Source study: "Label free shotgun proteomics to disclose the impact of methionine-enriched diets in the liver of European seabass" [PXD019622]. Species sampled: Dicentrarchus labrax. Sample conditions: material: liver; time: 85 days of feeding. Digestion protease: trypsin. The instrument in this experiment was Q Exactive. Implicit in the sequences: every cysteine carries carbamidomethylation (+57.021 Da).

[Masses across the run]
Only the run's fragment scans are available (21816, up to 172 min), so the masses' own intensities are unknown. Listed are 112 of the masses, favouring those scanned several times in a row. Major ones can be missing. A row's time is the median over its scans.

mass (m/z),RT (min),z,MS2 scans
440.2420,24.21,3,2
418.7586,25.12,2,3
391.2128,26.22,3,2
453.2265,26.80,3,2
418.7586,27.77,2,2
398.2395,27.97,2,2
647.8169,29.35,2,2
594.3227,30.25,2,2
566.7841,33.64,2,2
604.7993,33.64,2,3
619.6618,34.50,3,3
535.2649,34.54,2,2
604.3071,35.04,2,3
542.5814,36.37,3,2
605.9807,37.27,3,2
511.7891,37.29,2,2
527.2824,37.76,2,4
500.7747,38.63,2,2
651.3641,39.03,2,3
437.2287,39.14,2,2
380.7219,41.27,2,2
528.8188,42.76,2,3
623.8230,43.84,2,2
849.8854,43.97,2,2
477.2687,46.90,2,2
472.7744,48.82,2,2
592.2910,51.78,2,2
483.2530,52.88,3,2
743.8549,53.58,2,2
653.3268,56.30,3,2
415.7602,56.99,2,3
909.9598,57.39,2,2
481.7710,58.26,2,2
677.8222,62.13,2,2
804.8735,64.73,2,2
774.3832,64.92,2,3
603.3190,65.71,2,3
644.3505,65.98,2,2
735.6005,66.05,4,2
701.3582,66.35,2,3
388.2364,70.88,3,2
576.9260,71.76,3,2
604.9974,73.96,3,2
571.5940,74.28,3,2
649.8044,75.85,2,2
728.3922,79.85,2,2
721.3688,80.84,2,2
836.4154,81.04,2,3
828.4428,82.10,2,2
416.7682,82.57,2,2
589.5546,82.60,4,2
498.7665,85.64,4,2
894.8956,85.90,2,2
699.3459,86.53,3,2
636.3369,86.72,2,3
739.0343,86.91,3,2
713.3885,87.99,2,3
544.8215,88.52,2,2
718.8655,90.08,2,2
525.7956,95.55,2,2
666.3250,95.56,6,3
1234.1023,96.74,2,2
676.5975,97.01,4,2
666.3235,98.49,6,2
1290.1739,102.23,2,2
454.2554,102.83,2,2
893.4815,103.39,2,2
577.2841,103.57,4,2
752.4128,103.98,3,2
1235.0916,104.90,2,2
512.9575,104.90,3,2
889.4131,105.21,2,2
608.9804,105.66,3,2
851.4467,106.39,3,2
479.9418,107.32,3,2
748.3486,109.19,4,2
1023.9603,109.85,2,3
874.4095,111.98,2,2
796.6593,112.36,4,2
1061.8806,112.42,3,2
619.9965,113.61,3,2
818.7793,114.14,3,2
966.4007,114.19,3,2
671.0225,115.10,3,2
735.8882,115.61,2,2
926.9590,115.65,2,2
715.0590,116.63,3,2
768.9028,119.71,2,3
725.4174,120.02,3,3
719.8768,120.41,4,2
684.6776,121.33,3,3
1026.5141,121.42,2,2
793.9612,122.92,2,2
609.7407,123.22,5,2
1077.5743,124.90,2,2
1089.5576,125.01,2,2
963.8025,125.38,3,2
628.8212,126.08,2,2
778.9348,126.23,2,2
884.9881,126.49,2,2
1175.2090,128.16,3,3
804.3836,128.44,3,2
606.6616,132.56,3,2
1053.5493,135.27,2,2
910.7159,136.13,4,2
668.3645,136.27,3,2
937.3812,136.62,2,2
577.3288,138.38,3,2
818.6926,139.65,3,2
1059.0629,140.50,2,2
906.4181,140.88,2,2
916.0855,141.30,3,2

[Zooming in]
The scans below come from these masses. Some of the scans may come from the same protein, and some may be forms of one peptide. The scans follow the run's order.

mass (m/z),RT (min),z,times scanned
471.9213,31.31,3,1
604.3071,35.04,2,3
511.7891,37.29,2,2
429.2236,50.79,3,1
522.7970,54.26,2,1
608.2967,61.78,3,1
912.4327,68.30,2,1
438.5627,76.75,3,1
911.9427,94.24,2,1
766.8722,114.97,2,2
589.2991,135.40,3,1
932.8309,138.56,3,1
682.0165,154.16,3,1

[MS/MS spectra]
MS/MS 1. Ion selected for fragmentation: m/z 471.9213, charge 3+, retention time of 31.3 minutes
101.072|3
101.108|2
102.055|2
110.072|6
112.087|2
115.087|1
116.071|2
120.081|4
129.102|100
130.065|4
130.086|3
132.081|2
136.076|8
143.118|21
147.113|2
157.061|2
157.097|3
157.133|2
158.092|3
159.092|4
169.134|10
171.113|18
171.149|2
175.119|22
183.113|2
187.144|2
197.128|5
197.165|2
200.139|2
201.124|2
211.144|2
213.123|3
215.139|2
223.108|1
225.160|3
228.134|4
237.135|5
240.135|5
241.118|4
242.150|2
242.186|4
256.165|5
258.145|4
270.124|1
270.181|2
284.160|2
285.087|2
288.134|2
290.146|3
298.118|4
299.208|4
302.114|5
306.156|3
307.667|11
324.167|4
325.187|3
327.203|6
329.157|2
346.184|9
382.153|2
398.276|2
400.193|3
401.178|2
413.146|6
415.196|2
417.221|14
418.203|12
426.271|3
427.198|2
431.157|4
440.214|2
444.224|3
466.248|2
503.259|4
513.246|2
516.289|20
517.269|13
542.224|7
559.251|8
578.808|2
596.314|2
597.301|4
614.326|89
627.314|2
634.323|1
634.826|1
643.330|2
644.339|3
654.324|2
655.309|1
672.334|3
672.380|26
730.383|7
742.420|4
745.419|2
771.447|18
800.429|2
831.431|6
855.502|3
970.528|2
Fragment ions: 101.072: imm(Q) | 101.108: a1 | 102.055: imm(E) | 112.087: imm(R-NH3) | 158.092: y1-NH3 | 159.092: imm(W) | 175.119: y1 | 240.135: b2-H2O | 241.118: b2-NH3 | 258.145: b2 | 290.146: y2 | 307.667: y5²⁺ | 325.187: int PVQ | 400.193: y3-H2O | 401.178: y3-NH3 | 413.146: int EWD-H2O | 415.196: int WDL | 418.203: y3 | 427.198: b3-NH3 | 431.157: int EWD | 440.214: int PVQD | 444.224: b3 | 466.248: precursor-NH3³⁺ | 517.269: y4 | 542.224: b4-NH3 | 559.251: b4 | 578.808: y9²⁺ | 596.314: y5-H2O | 597.301: y5-NH3 | 614.326: y5 | 634.323: y10-H2O²⁺ | 634.826: y10-H2O²⁺ iso1 | 643.330: y10²⁺ | 644.339: a5 | 654.324: b5-H2O | 655.309: b5-NH3 | 672.334: b5 | 742.420: y6 | 800.429: b6 | 855.502: y7 | 970.528: y8
Match: KEWDLKPVQDR, almost certain
Source protein: Multifunctional fusion protein (A0A8P4G655)

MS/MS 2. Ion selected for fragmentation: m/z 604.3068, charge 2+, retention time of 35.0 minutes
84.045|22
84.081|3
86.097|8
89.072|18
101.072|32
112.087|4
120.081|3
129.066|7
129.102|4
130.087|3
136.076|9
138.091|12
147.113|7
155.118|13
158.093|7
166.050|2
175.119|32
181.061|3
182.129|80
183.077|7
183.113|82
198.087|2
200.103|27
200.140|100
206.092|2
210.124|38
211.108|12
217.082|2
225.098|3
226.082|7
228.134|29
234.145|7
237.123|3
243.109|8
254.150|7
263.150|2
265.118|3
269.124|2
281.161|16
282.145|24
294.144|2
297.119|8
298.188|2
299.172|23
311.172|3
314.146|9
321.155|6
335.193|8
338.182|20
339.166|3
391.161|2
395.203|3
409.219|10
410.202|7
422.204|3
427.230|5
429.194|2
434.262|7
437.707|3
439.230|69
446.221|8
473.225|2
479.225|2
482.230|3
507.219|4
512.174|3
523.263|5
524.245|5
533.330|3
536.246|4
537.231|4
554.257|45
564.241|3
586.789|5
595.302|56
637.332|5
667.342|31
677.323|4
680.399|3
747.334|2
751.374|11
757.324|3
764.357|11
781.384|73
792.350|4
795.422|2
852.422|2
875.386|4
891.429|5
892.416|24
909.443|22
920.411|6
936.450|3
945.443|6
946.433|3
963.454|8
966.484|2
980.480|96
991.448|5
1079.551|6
Fragment ions: 84.045: imm(Q-NH3) | 86.097: imm(L/I) | 101.072: a1 | 112.087: imm(R-NH3) | 136.076: imm(Y) | 158.093: y1-NH3 | 175.119: y1 | 200.103: int AQ | 200.140: a2 | 210.124: b2-H2O | 211.108: b2-NH3 | 217.082: int DT | 228.134: b2 | 237.123: int TY-CO | 265.118: int TY | 281.161: b3-H2O | 282.145: b3-NH3 | 299.172: b3 | 314.146: int AQN | 321.155: y2-NH3 | 338.182: y2 | 409.219: b4-H2O | 410.202: b4-NH3 | 422.204: y3-NH3 | 427.230: b4 | 439.230: y3 | 446.221: y7-H2O²⁺ | 482.230: y8-NH3²⁺ | 523.263: b5-H2O | 524.245: b5-NH3 | 536.246: y4-H2O | 537.231: y4-NH3 | 554.257: y4 | 595.302: precursor-H2O²⁺ | 637.332: b6-NH3 | 667.342: y5 | 751.374: b7-H2O | 764.357: y6-NH3 | 781.384: y6 | 852.422: b8-H2O | 891.429: y7-H2O | 892.416: y7-NH3 | 909.443: y7 | 963.454: y8-NH3 | 980.480: y8 | 1079.551: y9
Match: QVAQNLDTYR, almost certain
Source protein: Multifunctional fusion protein (A0A8P4G655)
Probable second peptide in the scan: QNGNDFVVTSK (2+), giving 147.113: y1 | 234.145: y2 | 243.109: b2 | 335.193: y3 | 434.262: y4 | 533.330: y5 | 680.399: y6 | 795.422: y7 | 966.484: y9

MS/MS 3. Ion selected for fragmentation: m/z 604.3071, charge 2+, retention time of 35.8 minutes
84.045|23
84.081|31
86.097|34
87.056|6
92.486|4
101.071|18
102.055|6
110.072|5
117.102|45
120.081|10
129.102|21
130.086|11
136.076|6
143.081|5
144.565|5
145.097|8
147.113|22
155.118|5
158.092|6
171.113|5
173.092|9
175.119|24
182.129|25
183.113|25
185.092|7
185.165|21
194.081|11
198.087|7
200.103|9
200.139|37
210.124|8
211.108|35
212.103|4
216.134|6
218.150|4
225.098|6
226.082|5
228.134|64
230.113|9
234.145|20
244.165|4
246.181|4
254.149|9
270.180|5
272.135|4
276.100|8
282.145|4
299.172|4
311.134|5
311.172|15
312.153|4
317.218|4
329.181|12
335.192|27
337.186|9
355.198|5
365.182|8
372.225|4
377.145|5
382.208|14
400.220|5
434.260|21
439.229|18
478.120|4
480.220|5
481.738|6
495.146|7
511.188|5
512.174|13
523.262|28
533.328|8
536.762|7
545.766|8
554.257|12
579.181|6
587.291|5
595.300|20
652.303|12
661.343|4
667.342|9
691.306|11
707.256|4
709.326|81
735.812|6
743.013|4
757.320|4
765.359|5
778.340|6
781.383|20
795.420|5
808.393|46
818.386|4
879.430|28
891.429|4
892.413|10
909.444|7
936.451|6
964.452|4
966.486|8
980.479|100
Same precursor as scan 2. Shared peaks include that scan's b3, y1, y3, y4, y5, y6, y7 and y8.
Fragment ions: 84.045: imm(Q-NH3) | 86.097: imm(L/I) | 87.056: imm(N) | 101.071: a1 | 136.076: imm(Y) | 158.092: y1-NH3 | 175.119: y1 | 200.139: a2 | 210.124: b2-H2O | 211.108: b2-NH3 | 228.134: b2 | 282.145: b3-NH3 | 299.172: b3 | 439.229: y3 | 481.738: y8-H2O²⁺ | 523.262: b5-H2O | 554.257: y4 | 595.300: precursor-H2O²⁺ | 667.342: y5 | 781.383: y6 | 891.429: y7-H2O | 892.413: y7-NH3 | 909.444: y7 | 980.479: y8
Match: QVAQNLDTYR, almost certain
Source protein: Multifunctional fusion protein (A0A8P4G655)

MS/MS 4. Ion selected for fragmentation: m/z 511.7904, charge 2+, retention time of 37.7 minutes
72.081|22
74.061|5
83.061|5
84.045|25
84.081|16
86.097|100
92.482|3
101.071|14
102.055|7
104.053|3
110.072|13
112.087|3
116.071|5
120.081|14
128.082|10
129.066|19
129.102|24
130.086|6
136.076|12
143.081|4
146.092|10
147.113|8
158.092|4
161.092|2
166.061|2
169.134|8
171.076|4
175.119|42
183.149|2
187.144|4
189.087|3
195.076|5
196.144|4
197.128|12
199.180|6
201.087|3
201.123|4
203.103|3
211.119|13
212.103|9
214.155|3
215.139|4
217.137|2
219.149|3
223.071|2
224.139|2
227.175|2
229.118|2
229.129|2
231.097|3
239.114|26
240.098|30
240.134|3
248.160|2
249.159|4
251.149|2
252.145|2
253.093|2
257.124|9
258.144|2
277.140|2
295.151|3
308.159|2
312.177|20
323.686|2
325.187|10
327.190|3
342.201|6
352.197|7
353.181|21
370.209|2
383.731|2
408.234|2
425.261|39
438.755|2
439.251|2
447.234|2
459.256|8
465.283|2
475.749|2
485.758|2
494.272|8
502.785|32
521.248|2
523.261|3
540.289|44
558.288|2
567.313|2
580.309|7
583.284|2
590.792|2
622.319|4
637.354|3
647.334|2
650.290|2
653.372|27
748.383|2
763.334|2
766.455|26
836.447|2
Fragment ions: 84.045: imm(Q-NH3) | 86.097: imm(L/I) | 101.071: a1 | 110.072: imm(H) | 112.087: imm(R-NH3) | 158.092: y1-NH3 | 175.119: y1 | 199.180: int LL-CO | 201.123: int LD-CO | 227.175: int LL | 229.118: int LD | 229.129: a2 | 239.114: b2-H2O | 240.098: b2-NH3 | 251.149: int IH | 257.124: b2 | 295.151: y2-NH3 | 312.177: y2 | 327.190: y5²⁺ | 342.201: int LLD | 352.197: b3-H2O | 353.181: b3-NH3 | 370.209: b3 | 383.731: y6²⁺ | 408.234: y3-NH3 | 425.261: y3 | 438.755: y7-H2O²⁺ | 439.251: y7-NH3²⁺ | 465.283: b4-H2O | 502.785: precursor-H2O²⁺ | 523.261: y4-NH3 | 540.289: y4 | 580.309: b5-H2O | 653.372: y5 | 766.455: y6
Match: QQLLDIHR, almost certain
Source protein: Multifunctional fusion protein (A0A8P4G655)

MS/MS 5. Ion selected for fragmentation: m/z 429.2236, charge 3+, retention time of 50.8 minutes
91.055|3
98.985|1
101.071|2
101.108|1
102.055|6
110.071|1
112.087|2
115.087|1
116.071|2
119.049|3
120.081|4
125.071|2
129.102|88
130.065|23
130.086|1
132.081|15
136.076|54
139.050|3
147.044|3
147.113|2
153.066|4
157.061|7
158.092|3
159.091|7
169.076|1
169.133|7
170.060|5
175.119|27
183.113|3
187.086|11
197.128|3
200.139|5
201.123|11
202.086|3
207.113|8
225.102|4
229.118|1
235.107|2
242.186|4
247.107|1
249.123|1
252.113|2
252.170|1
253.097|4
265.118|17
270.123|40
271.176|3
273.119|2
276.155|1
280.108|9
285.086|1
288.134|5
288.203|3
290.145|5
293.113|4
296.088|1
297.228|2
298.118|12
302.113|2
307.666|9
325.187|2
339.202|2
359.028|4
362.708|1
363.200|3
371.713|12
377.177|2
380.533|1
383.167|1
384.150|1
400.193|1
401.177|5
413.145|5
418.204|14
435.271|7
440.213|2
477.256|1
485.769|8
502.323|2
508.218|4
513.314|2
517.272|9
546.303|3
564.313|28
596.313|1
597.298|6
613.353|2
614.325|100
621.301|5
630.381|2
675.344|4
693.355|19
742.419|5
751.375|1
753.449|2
Compared with scan 1, this peptide measures about 128.09 Da lighter. The peaks in common include that scan's y1, y2, y3, y4, y5, y5²⁺ and y6.
Fragment ions: 101.071: imm(Q) | 101.108: imm(K) | 102.055: a1 | 112.087: imm(R-NH3) | 158.092: y1-NH3 | 159.091: imm(W) | 175.119: y1 | 273.119: y2-NH3 | 288.134: a2 | 290.145: y2 | 298.118: b2-H2O | 307.666: y5²⁺ | 325.187: int PVQ | 362.708: y6-H2O²⁺ | 363.200: y6-NH3²⁺ | 371.713: y6²⁺ | 400.193: y3-H2O | 401.177: y3-NH3 | 413.145: b3-H2O | 418.204: y3 | 440.213: int PVQD | 477.256: y8-NH3²⁺ | 485.769: y8²⁺ | 517.272: y4 | 596.313: y5-H2O | 597.298: y5-NH3 | 614.325: y5 | 742.419: y6 | 751.375: b6-H2O
Match: EWDLKPVQDR, almost certain
Source protein: Multifunctional fusion protein (A0A8P4G655)

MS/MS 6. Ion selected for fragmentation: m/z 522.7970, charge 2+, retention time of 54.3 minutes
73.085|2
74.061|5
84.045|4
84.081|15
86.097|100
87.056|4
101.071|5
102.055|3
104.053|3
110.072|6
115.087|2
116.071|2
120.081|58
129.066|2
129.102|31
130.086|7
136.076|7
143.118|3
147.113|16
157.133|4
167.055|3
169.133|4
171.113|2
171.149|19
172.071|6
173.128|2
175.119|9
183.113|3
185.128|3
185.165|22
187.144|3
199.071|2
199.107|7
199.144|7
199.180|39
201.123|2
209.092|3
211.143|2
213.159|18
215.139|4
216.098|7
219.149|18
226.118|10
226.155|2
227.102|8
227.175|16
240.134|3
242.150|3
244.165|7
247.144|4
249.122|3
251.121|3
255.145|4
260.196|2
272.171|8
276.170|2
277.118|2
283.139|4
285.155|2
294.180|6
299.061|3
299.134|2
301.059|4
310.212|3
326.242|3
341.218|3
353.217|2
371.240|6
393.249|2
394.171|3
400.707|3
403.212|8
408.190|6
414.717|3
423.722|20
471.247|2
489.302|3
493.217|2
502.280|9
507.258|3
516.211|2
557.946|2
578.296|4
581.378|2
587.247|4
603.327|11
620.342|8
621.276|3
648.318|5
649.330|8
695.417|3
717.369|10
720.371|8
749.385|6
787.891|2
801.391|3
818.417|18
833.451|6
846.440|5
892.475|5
Fragment ions: 74.061: imm(T) | 86.097: imm(L/I) | 87.056: imm(N) | 104.053: imm(M) | 175.119: y1 | 199.180: a2 | 227.175: b2 | 255.145: y2-NH3 | 272.171: y2 | 310.212: b3-H2O | 400.707: y7-H2O²⁺ | 403.212: y3 | 502.280: y4 | 603.327: y5 | 717.369: y6 | 801.391: y7-NH3 | 818.417: y7
Match: LLTNTVMPR, almost certain
Source protein: Catenin alpha-1 (A0A8C4HU34)
Probable second peptide in the scan: VLLAAAVCTK (2+), giving 147.113: y1 | 213.159: b2 | 326.242: b3 | 408.190: y3 | 507.258: y4 | 578.296: y5 | 649.330: y6 | 720.371: y7 | 833.451: y8

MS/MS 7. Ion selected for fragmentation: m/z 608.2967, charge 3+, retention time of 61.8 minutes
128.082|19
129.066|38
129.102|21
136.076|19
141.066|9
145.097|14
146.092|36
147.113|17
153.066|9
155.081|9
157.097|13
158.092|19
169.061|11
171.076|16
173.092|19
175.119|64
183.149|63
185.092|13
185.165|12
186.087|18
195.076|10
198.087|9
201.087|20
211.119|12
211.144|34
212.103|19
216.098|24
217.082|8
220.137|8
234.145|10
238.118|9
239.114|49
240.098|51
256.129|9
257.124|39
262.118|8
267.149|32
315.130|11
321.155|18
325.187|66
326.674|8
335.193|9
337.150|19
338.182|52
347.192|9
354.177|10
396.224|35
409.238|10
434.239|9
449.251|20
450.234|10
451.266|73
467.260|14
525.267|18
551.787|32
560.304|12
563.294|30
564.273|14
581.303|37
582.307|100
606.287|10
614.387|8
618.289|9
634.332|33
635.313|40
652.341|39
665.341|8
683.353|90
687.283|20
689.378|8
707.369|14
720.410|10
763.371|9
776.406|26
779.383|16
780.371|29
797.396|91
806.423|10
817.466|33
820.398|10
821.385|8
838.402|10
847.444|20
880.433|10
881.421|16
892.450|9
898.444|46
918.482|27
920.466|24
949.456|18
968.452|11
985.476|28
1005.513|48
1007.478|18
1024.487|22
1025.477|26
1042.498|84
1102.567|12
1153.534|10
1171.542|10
Fragment ions: 136.076: imm(Y) | 158.092: y1-NH3 | 173.092: int AE-CO | 175.119: y1 | 183.149: int PL-CO | 186.087: int NA | 198.087: int TN-H2O | 201.087: int AE | 211.144: int PL | 216.098: int TN | 239.114: b2-H2O | 240.098: b2-NH3 | 257.124: b2 | 315.130: int NAE | 321.155: y2-NH3 | 325.187: int PLN | 337.150: b3-NH3 | 338.182: y2 | 354.177: b3 | 396.224: int PLNA | 434.239: y3-NH3 | 449.251: b4-H2O | 450.234: b4-NH3 | 451.266: y3 | 467.260: b4 | 525.267: int PLNAE | 563.294: b5-H2O | 564.273: b5-NH3 | 581.303: b5 | 582.307: y4 | 634.332: b6-H2O | 635.313: b6-NH3 | 652.341: b6 | 665.341: y5-H2O | 683.353: y5 | 763.371: b7-H2O | 779.383: y6-H2O | 780.371: y6-NH3 | 797.396: y6 | 820.398: b8-H2O | 821.385: b8-NH3 | 838.402: b8 | 880.433: y7-H2O | 881.421: y7-NH3 | 898.444: y7 | 968.452: y8-NH3 | 985.476: y8 | 1024.487: y9-H2O | 1025.477: y9-NH3 | 1042.498: y9 | 1153.534: y10-H2O | 1171.542: y10
Match: QQPLNAEGSTNTMLYR, almost certain
Source protein: Multifunctional fusion protein (A0A8P4G655)

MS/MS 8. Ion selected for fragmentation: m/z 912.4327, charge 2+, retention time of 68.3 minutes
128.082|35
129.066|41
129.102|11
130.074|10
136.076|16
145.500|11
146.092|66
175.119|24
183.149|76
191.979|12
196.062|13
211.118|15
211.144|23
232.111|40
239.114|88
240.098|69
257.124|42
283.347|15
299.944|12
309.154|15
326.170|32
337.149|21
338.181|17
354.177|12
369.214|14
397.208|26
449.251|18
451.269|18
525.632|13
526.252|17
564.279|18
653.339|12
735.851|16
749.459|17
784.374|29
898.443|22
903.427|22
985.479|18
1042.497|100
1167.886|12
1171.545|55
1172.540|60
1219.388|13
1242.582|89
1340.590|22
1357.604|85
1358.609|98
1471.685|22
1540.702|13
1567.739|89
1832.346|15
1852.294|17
Compared with scan 7, the neutral mass is about 0.98 Da heavier. The peaks in common include that scan's b3, y1, y2, y3, y7, y8, y9 and y10.
Fragment ions: 136.076: imm(Y) | 175.119: y1 | 183.149: int PL-CO | 211.144: int PL | 239.114: b2-H2O | 240.098: b2-NH3 | 257.124: b2 | 326.170: int PLN[Deamidated] | 337.149: b3-NH3 | 338.181: y2 | 354.177: b3 | 397.208: int PLN[Deamidated]A | 449.251: b4-H2O | 451.269: y3 | 526.252: int PLN[Deamidated]AE | 564.279: b5-H2O | 735.851: y13²⁺ | 784.374: y14²⁺ | 898.443: y7 | 903.427: precursor-H2O²⁺ | 985.479: y8 | 1042.497: y9 | 1171.545: y10 | 1172.540: y10 iso1 | 1357.604: y12 | 1358.609: y12 iso1 | 1567.739: y14
Match: QQPLN[Deamidated]AEGSTNTMLYR, almost certain
Source protein: Multifunctional fusion protein (A0A8P4G655)

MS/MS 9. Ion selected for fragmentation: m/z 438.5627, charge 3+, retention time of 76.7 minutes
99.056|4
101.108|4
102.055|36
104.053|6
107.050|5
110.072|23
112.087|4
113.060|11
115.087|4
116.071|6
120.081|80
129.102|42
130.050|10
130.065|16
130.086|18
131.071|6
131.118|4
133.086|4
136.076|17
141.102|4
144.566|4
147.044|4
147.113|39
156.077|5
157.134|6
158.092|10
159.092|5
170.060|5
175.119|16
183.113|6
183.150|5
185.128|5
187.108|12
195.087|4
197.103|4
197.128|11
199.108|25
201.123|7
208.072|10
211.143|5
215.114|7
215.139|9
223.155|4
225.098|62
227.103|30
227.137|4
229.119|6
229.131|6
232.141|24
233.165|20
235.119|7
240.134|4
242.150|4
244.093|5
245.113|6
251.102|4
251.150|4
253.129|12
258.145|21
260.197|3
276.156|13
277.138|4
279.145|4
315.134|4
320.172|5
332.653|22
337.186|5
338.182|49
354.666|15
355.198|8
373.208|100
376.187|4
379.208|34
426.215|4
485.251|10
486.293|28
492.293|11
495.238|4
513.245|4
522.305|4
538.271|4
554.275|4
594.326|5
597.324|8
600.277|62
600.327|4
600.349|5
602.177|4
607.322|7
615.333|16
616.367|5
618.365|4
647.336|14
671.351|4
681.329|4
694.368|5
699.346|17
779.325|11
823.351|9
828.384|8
Fragment ions: 101.108: imm(K) | 102.055: imm(E) | 110.072: imm(H) | 120.081: imm(F) | 129.102: y1-H2O | 130.086: y1-NH3 | 147.113: y1 | 183.150: int LP-CO | 187.108: y3²⁺ | 197.103: a2 | 199.108: int PE-CO | 201.123: int VE-CO | 211.143: int LP | 223.155: int HL-CO | 225.098: b2 | 227.103: int PE | 229.119: int VE | 251.150: int HL | 258.145: y2-H2O | 276.156: y2 | 320.172: b3-H2O | 338.182: b3 | 355.198: y3-H2O | 373.208: y3 | 376.187: int LFD | 485.251: b4 | 486.293: y4 | 513.245: int HLFD | 597.324: y5-H2O | 600.277: b5 | 615.333: y5 | 671.351: a6 | 681.329: b6-H2O | 699.346: b6 | 828.384: b7
Match: SHLFDVELPEK, almost certain
Source protein: Deaminated glutathione amidase (A0A8P4GPC0)

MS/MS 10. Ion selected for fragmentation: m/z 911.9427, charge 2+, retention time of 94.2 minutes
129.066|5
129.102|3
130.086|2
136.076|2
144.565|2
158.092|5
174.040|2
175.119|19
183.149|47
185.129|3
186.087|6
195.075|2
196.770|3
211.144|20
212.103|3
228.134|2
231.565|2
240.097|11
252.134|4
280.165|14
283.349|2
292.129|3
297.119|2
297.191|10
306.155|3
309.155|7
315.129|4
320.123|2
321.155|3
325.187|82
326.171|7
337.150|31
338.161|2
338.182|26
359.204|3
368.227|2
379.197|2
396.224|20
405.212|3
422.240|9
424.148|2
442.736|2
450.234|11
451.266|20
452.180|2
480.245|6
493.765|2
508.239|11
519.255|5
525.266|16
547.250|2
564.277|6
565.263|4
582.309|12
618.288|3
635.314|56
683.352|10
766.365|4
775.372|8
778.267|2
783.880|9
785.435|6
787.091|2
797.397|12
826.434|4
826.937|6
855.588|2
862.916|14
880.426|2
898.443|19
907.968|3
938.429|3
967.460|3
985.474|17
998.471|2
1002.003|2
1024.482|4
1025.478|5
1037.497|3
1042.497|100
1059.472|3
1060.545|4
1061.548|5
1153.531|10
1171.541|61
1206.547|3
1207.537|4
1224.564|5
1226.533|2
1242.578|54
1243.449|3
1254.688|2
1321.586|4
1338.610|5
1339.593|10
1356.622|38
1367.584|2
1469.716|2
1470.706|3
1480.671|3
Same neutral mass as scan 7, in a different charge state, but 32 min later. Shared peaks include scan 7's y3, y4, y5, y6, y7, y8, y9 and y10.
Fragment ions: 136.076: imm(Y) | 158.092: y1-NH3 | 175.119: y1 | 183.149: int PL-CO | 186.087: int NA | 211.144: int PL | 228.134: int LN | 240.097: b2-NH3 | 297.119: int NAE-H2O | 315.129: int NAE | 321.155: y2-NH3 | 325.187: int PLN | 337.150: b3-NH3 | 338.182: y2 | 396.224: int PLNA | 450.234: b4-NH3 | 451.266: y3 | 525.266: int PLNAE | 564.277: b5-NH3 | 582.309: y4 | 635.314: b6-NH3 | 683.352: y5 | 775.372: y14-NH3²⁺ | 783.880: y14²⁺ | 797.397: y6 | 880.426: y7-H2O | 898.443: y7 | 967.460: y8-H2O | 985.474: y8 | 1024.482: y9-H2O | 1025.478: y9-NH3 | 1042.497: y9 | 1153.531: y10-H2O | 1171.541: y10 | 1242.578: y11 | 1338.610: y12-H2O | 1339.593: y12-NH3 | 1356.622: y12 | 1469.716: y13
Match: QQPLNAEGSTNTMLYR, almost certain
Source protein: Multifunctional fusion protein (A0A8P4G655)

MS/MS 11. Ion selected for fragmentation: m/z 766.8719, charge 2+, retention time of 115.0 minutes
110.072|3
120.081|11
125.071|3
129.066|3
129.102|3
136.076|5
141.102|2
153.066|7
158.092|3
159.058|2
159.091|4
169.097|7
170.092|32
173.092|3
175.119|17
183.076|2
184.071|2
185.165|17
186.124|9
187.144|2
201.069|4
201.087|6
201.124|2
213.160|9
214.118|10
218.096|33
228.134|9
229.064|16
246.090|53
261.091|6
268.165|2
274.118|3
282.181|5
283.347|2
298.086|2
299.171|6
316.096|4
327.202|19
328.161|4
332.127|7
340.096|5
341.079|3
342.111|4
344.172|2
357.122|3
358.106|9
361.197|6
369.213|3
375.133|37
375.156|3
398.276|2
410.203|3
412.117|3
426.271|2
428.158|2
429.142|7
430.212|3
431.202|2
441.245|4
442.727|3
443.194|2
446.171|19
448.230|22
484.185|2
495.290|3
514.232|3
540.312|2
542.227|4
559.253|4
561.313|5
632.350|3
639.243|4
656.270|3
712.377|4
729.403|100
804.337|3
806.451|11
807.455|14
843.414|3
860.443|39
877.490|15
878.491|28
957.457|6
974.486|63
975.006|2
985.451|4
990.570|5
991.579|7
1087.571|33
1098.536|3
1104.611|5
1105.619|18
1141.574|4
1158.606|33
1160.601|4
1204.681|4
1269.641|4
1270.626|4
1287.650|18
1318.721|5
Fragment ions: 141.102: int PA-CO | 158.092: y1-NH3 | 159.091: imm(W) | 169.097: int PA | 173.092: int EA-CO | 175.119: y1 | 183.076: int EA-H2O | 201.087: int EA | 201.124: int IS | 218.096: a2 | 228.134: int LN | 229.064: b2-NH3 | 246.090: b2 | 261.091: int ME | 274.118: int SW | 282.181: int PAI | 299.171: int ALN | 332.127: int MEA | 344.172: y2-NH3 | 357.122: b3-H2O | 358.106: b3-NH3 | 361.197: y2 | 369.213: int PAIS | 375.133: b3 | 428.158: b4-H2O | 429.142: b4-NH3 | 430.212: int ALNM | 431.202: y3-NH3 | 446.171: b4 | 448.230: y3 | 542.227: b5-NH3 | 559.253: b5 | 561.313: y4 | 632.350: y5 | 656.270: b6-NH3 | 712.377: y6-NH3 | 729.403: y6 | 804.337: b7 | 843.414: y7-NH3 | 860.443: y7 | 957.457: y8-NH3 | 974.486: y8 | 1087.571: y9 | 1141.574: y10-NH3 | 1158.606: y10 | 1269.641: y11-H2O | 1270.626: y11-NH3 | 1287.650: y11
Match: NMEALNMPAISWR, almost certain
Source protein: Catenin alpha-1 (A0A8C4HU34)
Probable second peptide in the scan: VINVNIAGTFNVIR (2+), giving 213.160: b2 | 327.202: b3 | 426.271: b4 | 540.312: b5 | 806.451: y7 | 877.490: y8 | 990.570: y9 | 1104.611: y10

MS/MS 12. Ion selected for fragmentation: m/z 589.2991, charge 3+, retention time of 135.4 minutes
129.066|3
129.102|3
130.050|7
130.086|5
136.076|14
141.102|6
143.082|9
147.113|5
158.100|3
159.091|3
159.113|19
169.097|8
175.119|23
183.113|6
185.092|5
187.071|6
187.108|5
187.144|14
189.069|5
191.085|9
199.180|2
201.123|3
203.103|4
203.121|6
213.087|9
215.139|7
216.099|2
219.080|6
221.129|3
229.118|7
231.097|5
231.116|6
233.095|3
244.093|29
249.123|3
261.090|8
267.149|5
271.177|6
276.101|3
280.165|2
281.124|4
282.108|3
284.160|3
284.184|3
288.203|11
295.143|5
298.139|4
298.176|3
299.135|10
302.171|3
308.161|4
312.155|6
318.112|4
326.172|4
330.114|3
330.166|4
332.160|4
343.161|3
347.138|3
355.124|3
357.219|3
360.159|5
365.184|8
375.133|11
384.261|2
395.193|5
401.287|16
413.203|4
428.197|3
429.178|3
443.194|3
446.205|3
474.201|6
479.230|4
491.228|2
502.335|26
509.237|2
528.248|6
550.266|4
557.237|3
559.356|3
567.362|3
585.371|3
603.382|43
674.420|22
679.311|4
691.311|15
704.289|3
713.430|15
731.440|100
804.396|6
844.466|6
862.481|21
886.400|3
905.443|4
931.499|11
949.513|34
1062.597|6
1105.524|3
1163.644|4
Fragment ions: no ion series assigned
Match: unassigned

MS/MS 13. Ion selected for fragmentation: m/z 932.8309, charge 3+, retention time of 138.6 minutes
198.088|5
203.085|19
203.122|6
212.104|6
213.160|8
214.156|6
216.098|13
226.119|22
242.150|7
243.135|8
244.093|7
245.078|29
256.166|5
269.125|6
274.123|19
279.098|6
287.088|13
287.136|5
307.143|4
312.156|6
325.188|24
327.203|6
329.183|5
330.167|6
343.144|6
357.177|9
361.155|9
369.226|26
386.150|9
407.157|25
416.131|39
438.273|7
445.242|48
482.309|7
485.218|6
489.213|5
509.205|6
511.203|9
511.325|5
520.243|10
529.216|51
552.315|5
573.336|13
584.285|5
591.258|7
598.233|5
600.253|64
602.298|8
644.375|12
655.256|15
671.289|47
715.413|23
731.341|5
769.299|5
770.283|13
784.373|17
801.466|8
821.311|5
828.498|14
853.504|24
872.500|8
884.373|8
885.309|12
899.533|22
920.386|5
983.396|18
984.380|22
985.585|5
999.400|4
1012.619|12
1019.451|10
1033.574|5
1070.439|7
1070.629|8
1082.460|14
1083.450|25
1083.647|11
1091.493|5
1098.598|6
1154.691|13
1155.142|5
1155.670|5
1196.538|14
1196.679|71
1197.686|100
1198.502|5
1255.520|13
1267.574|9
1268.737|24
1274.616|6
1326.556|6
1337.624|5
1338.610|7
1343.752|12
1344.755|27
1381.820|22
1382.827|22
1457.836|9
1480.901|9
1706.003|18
Fragment ions: 203.085: b2 | 256.166: int AAL | 269.125: int ASQ-H2O | 274.123: b3 | 287.136: int ASQ | 312.156: int LES-H2O | 325.188: int PQV | 327.203: int VIN | 329.183: int SQL | 330.167: int LES | 343.144: b4-H2O | 361.155: b4 | 386.150: int CPQ | 438.273: int PQVI | 445.242: y4 | 485.218: int CPQV | 489.213: b5 | 552.315: int PQVIN | 573.336: y5 | 584.285: b6-H2O | 602.298: b6 | 644.375: y6 | 715.413: y7 | 731.341: b7 | 828.498: y8 | 853.504: y17²⁺ | 899.533: y9 | 1012.619: y10 | 1033.574: y20²⁺ | 1083.647: y11 | 1091.493: b10 | 1154.691: y12 | 1268.737: y13 | 1381.820: y14 | 1382.827: y14 iso1 | 1480.901: y15 | 1706.003: y17
Match: MAASQLESLCPQVINAALALAAKPNSK, almost certain
Source protein: Catenin alpha-1 (A0A8C4HU34)

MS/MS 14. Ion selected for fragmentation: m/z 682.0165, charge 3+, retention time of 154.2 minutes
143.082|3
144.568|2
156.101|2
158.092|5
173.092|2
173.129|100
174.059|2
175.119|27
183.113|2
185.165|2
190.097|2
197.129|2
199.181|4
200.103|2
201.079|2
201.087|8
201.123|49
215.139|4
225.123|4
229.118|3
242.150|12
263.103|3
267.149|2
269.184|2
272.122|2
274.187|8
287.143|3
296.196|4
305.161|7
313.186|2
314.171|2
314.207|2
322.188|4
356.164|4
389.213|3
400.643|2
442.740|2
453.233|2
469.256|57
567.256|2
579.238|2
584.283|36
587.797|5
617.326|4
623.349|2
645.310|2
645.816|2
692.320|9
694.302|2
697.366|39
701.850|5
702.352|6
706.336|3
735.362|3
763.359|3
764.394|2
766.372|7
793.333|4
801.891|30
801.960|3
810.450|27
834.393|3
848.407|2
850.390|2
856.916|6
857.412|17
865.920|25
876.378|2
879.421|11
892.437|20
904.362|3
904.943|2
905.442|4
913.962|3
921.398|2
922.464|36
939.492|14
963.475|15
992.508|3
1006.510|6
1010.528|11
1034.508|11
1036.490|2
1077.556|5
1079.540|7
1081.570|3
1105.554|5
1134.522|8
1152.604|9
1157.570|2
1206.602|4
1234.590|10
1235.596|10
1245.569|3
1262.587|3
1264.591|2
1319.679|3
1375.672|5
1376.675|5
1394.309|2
Fragment ions: 143.082: int AA | 158.092: y1-NH3 | 173.092: int AE-CO | 173.129: a2 | 175.119: y1 | 183.113: b2-H2O | 200.103: int QA | 201.087: int AE | 201.123: b2 | 229.118: int ID | 242.150: int IQ | 263.103: int DF | 272.122: int AAE | 296.196: b3-H2O | 305.161: y2-NH3 | 313.186: int IQA | 314.171: int AEI | 314.207: b3 | 322.188: y2 | 469.256: y3 | 567.256: y4-NH3 | 584.283: y4 | 645.310: y11²⁺ | 645.816: y11²⁺ iso1 | 697.366: y5 | 701.850: y12²⁺ | 702.352: y12²⁺ iso1 | 766.372: y13²⁺ | 801.891: y14²⁺ | 810.450: y6 | 856.916: y15-H2O²⁺ | 857.412: y15-NH3²⁺ | 865.920: y15²⁺ | 892.437: b8 | 922.464: y16²⁺ | 939.492: y7 | 963.475: b9 | 1006.510: a10 | 1010.528: y8 | 1034.508: b10 | 1077.556: a11 | 1081.570: y9 | 1105.554: b11 | 1152.604: y10 | 1206.602: a12 | 1234.590: b12 | 1235.596: b12 iso1
Match: TVIQAEIDAAAELIDFFR + a sodium ion in place of a proton (+21.982 Da) (site open), highly likely
Source protein: Multifunctional fusion protein (A0A8P4G655)

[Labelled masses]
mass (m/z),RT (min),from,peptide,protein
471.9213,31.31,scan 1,KEWDLKPVQDR,Multifunctional fusion protein (A0A8P4G655)
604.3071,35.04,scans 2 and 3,QVAQNLDTYR,Multifunctional fusion protein (A0A8P4G655)
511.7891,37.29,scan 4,QQLLDIHR,Multifunctional fusion protein (A0A8P4G655)
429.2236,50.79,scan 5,EWDLKPVQDR,Multifunctional fusion protein (A0A8P4G655)
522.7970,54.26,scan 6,LLTNTVMPR,Catenin alpha-1 (A0A8C4HU34)
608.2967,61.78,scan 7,QQPLNAEGSTNTMLYR,Multifunctional fusion protein (A0A8P4G655)
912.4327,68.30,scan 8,QQPLN[Deamidated]AEGSTNTMLYR,Multifunctional fusion protein (A0A8P4G655)
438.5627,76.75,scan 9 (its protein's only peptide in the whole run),SHLFDVELPEK,Deaminated glutathione amidase (A0A8P4GPC0) (rests on one peptide)
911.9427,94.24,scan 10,QQPLNAEGSTNTMLYR,Multifunctional fusion protein (A0A8P4G655)
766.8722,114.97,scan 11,NMEALNMPAISWR,Catenin alpha-1 (A0A8C4HU34)
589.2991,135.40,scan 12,unlabelled,-
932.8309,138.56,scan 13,MAASQLESLCPQVINAALALAAKPNSK,Catenin alpha-1 (A0A8C4HU34)
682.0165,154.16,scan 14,"TVIQAEIDAAAELIDFFR plus a sodium ion in place of a proton (+21.982 Da), site not determined",Multifunctional fusion protein (A0A8P4G655)

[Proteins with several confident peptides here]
- Scans 1, 2, 3, 4, 5, 7, 8, 10 and 14: 6 peptides of Multifunctional fusion protein (A0A8P4G655). These scans cover residues 225-235, 265-282, 294-309, 408-417 and 477-484 of its 674 residues.
- Scans 6, 11 and 13: 3 peptides of Catenin alpha-1 (A0A8C4HU34). These scans cover residues 460-486, 586-594 and 868-880 of its 927 residues.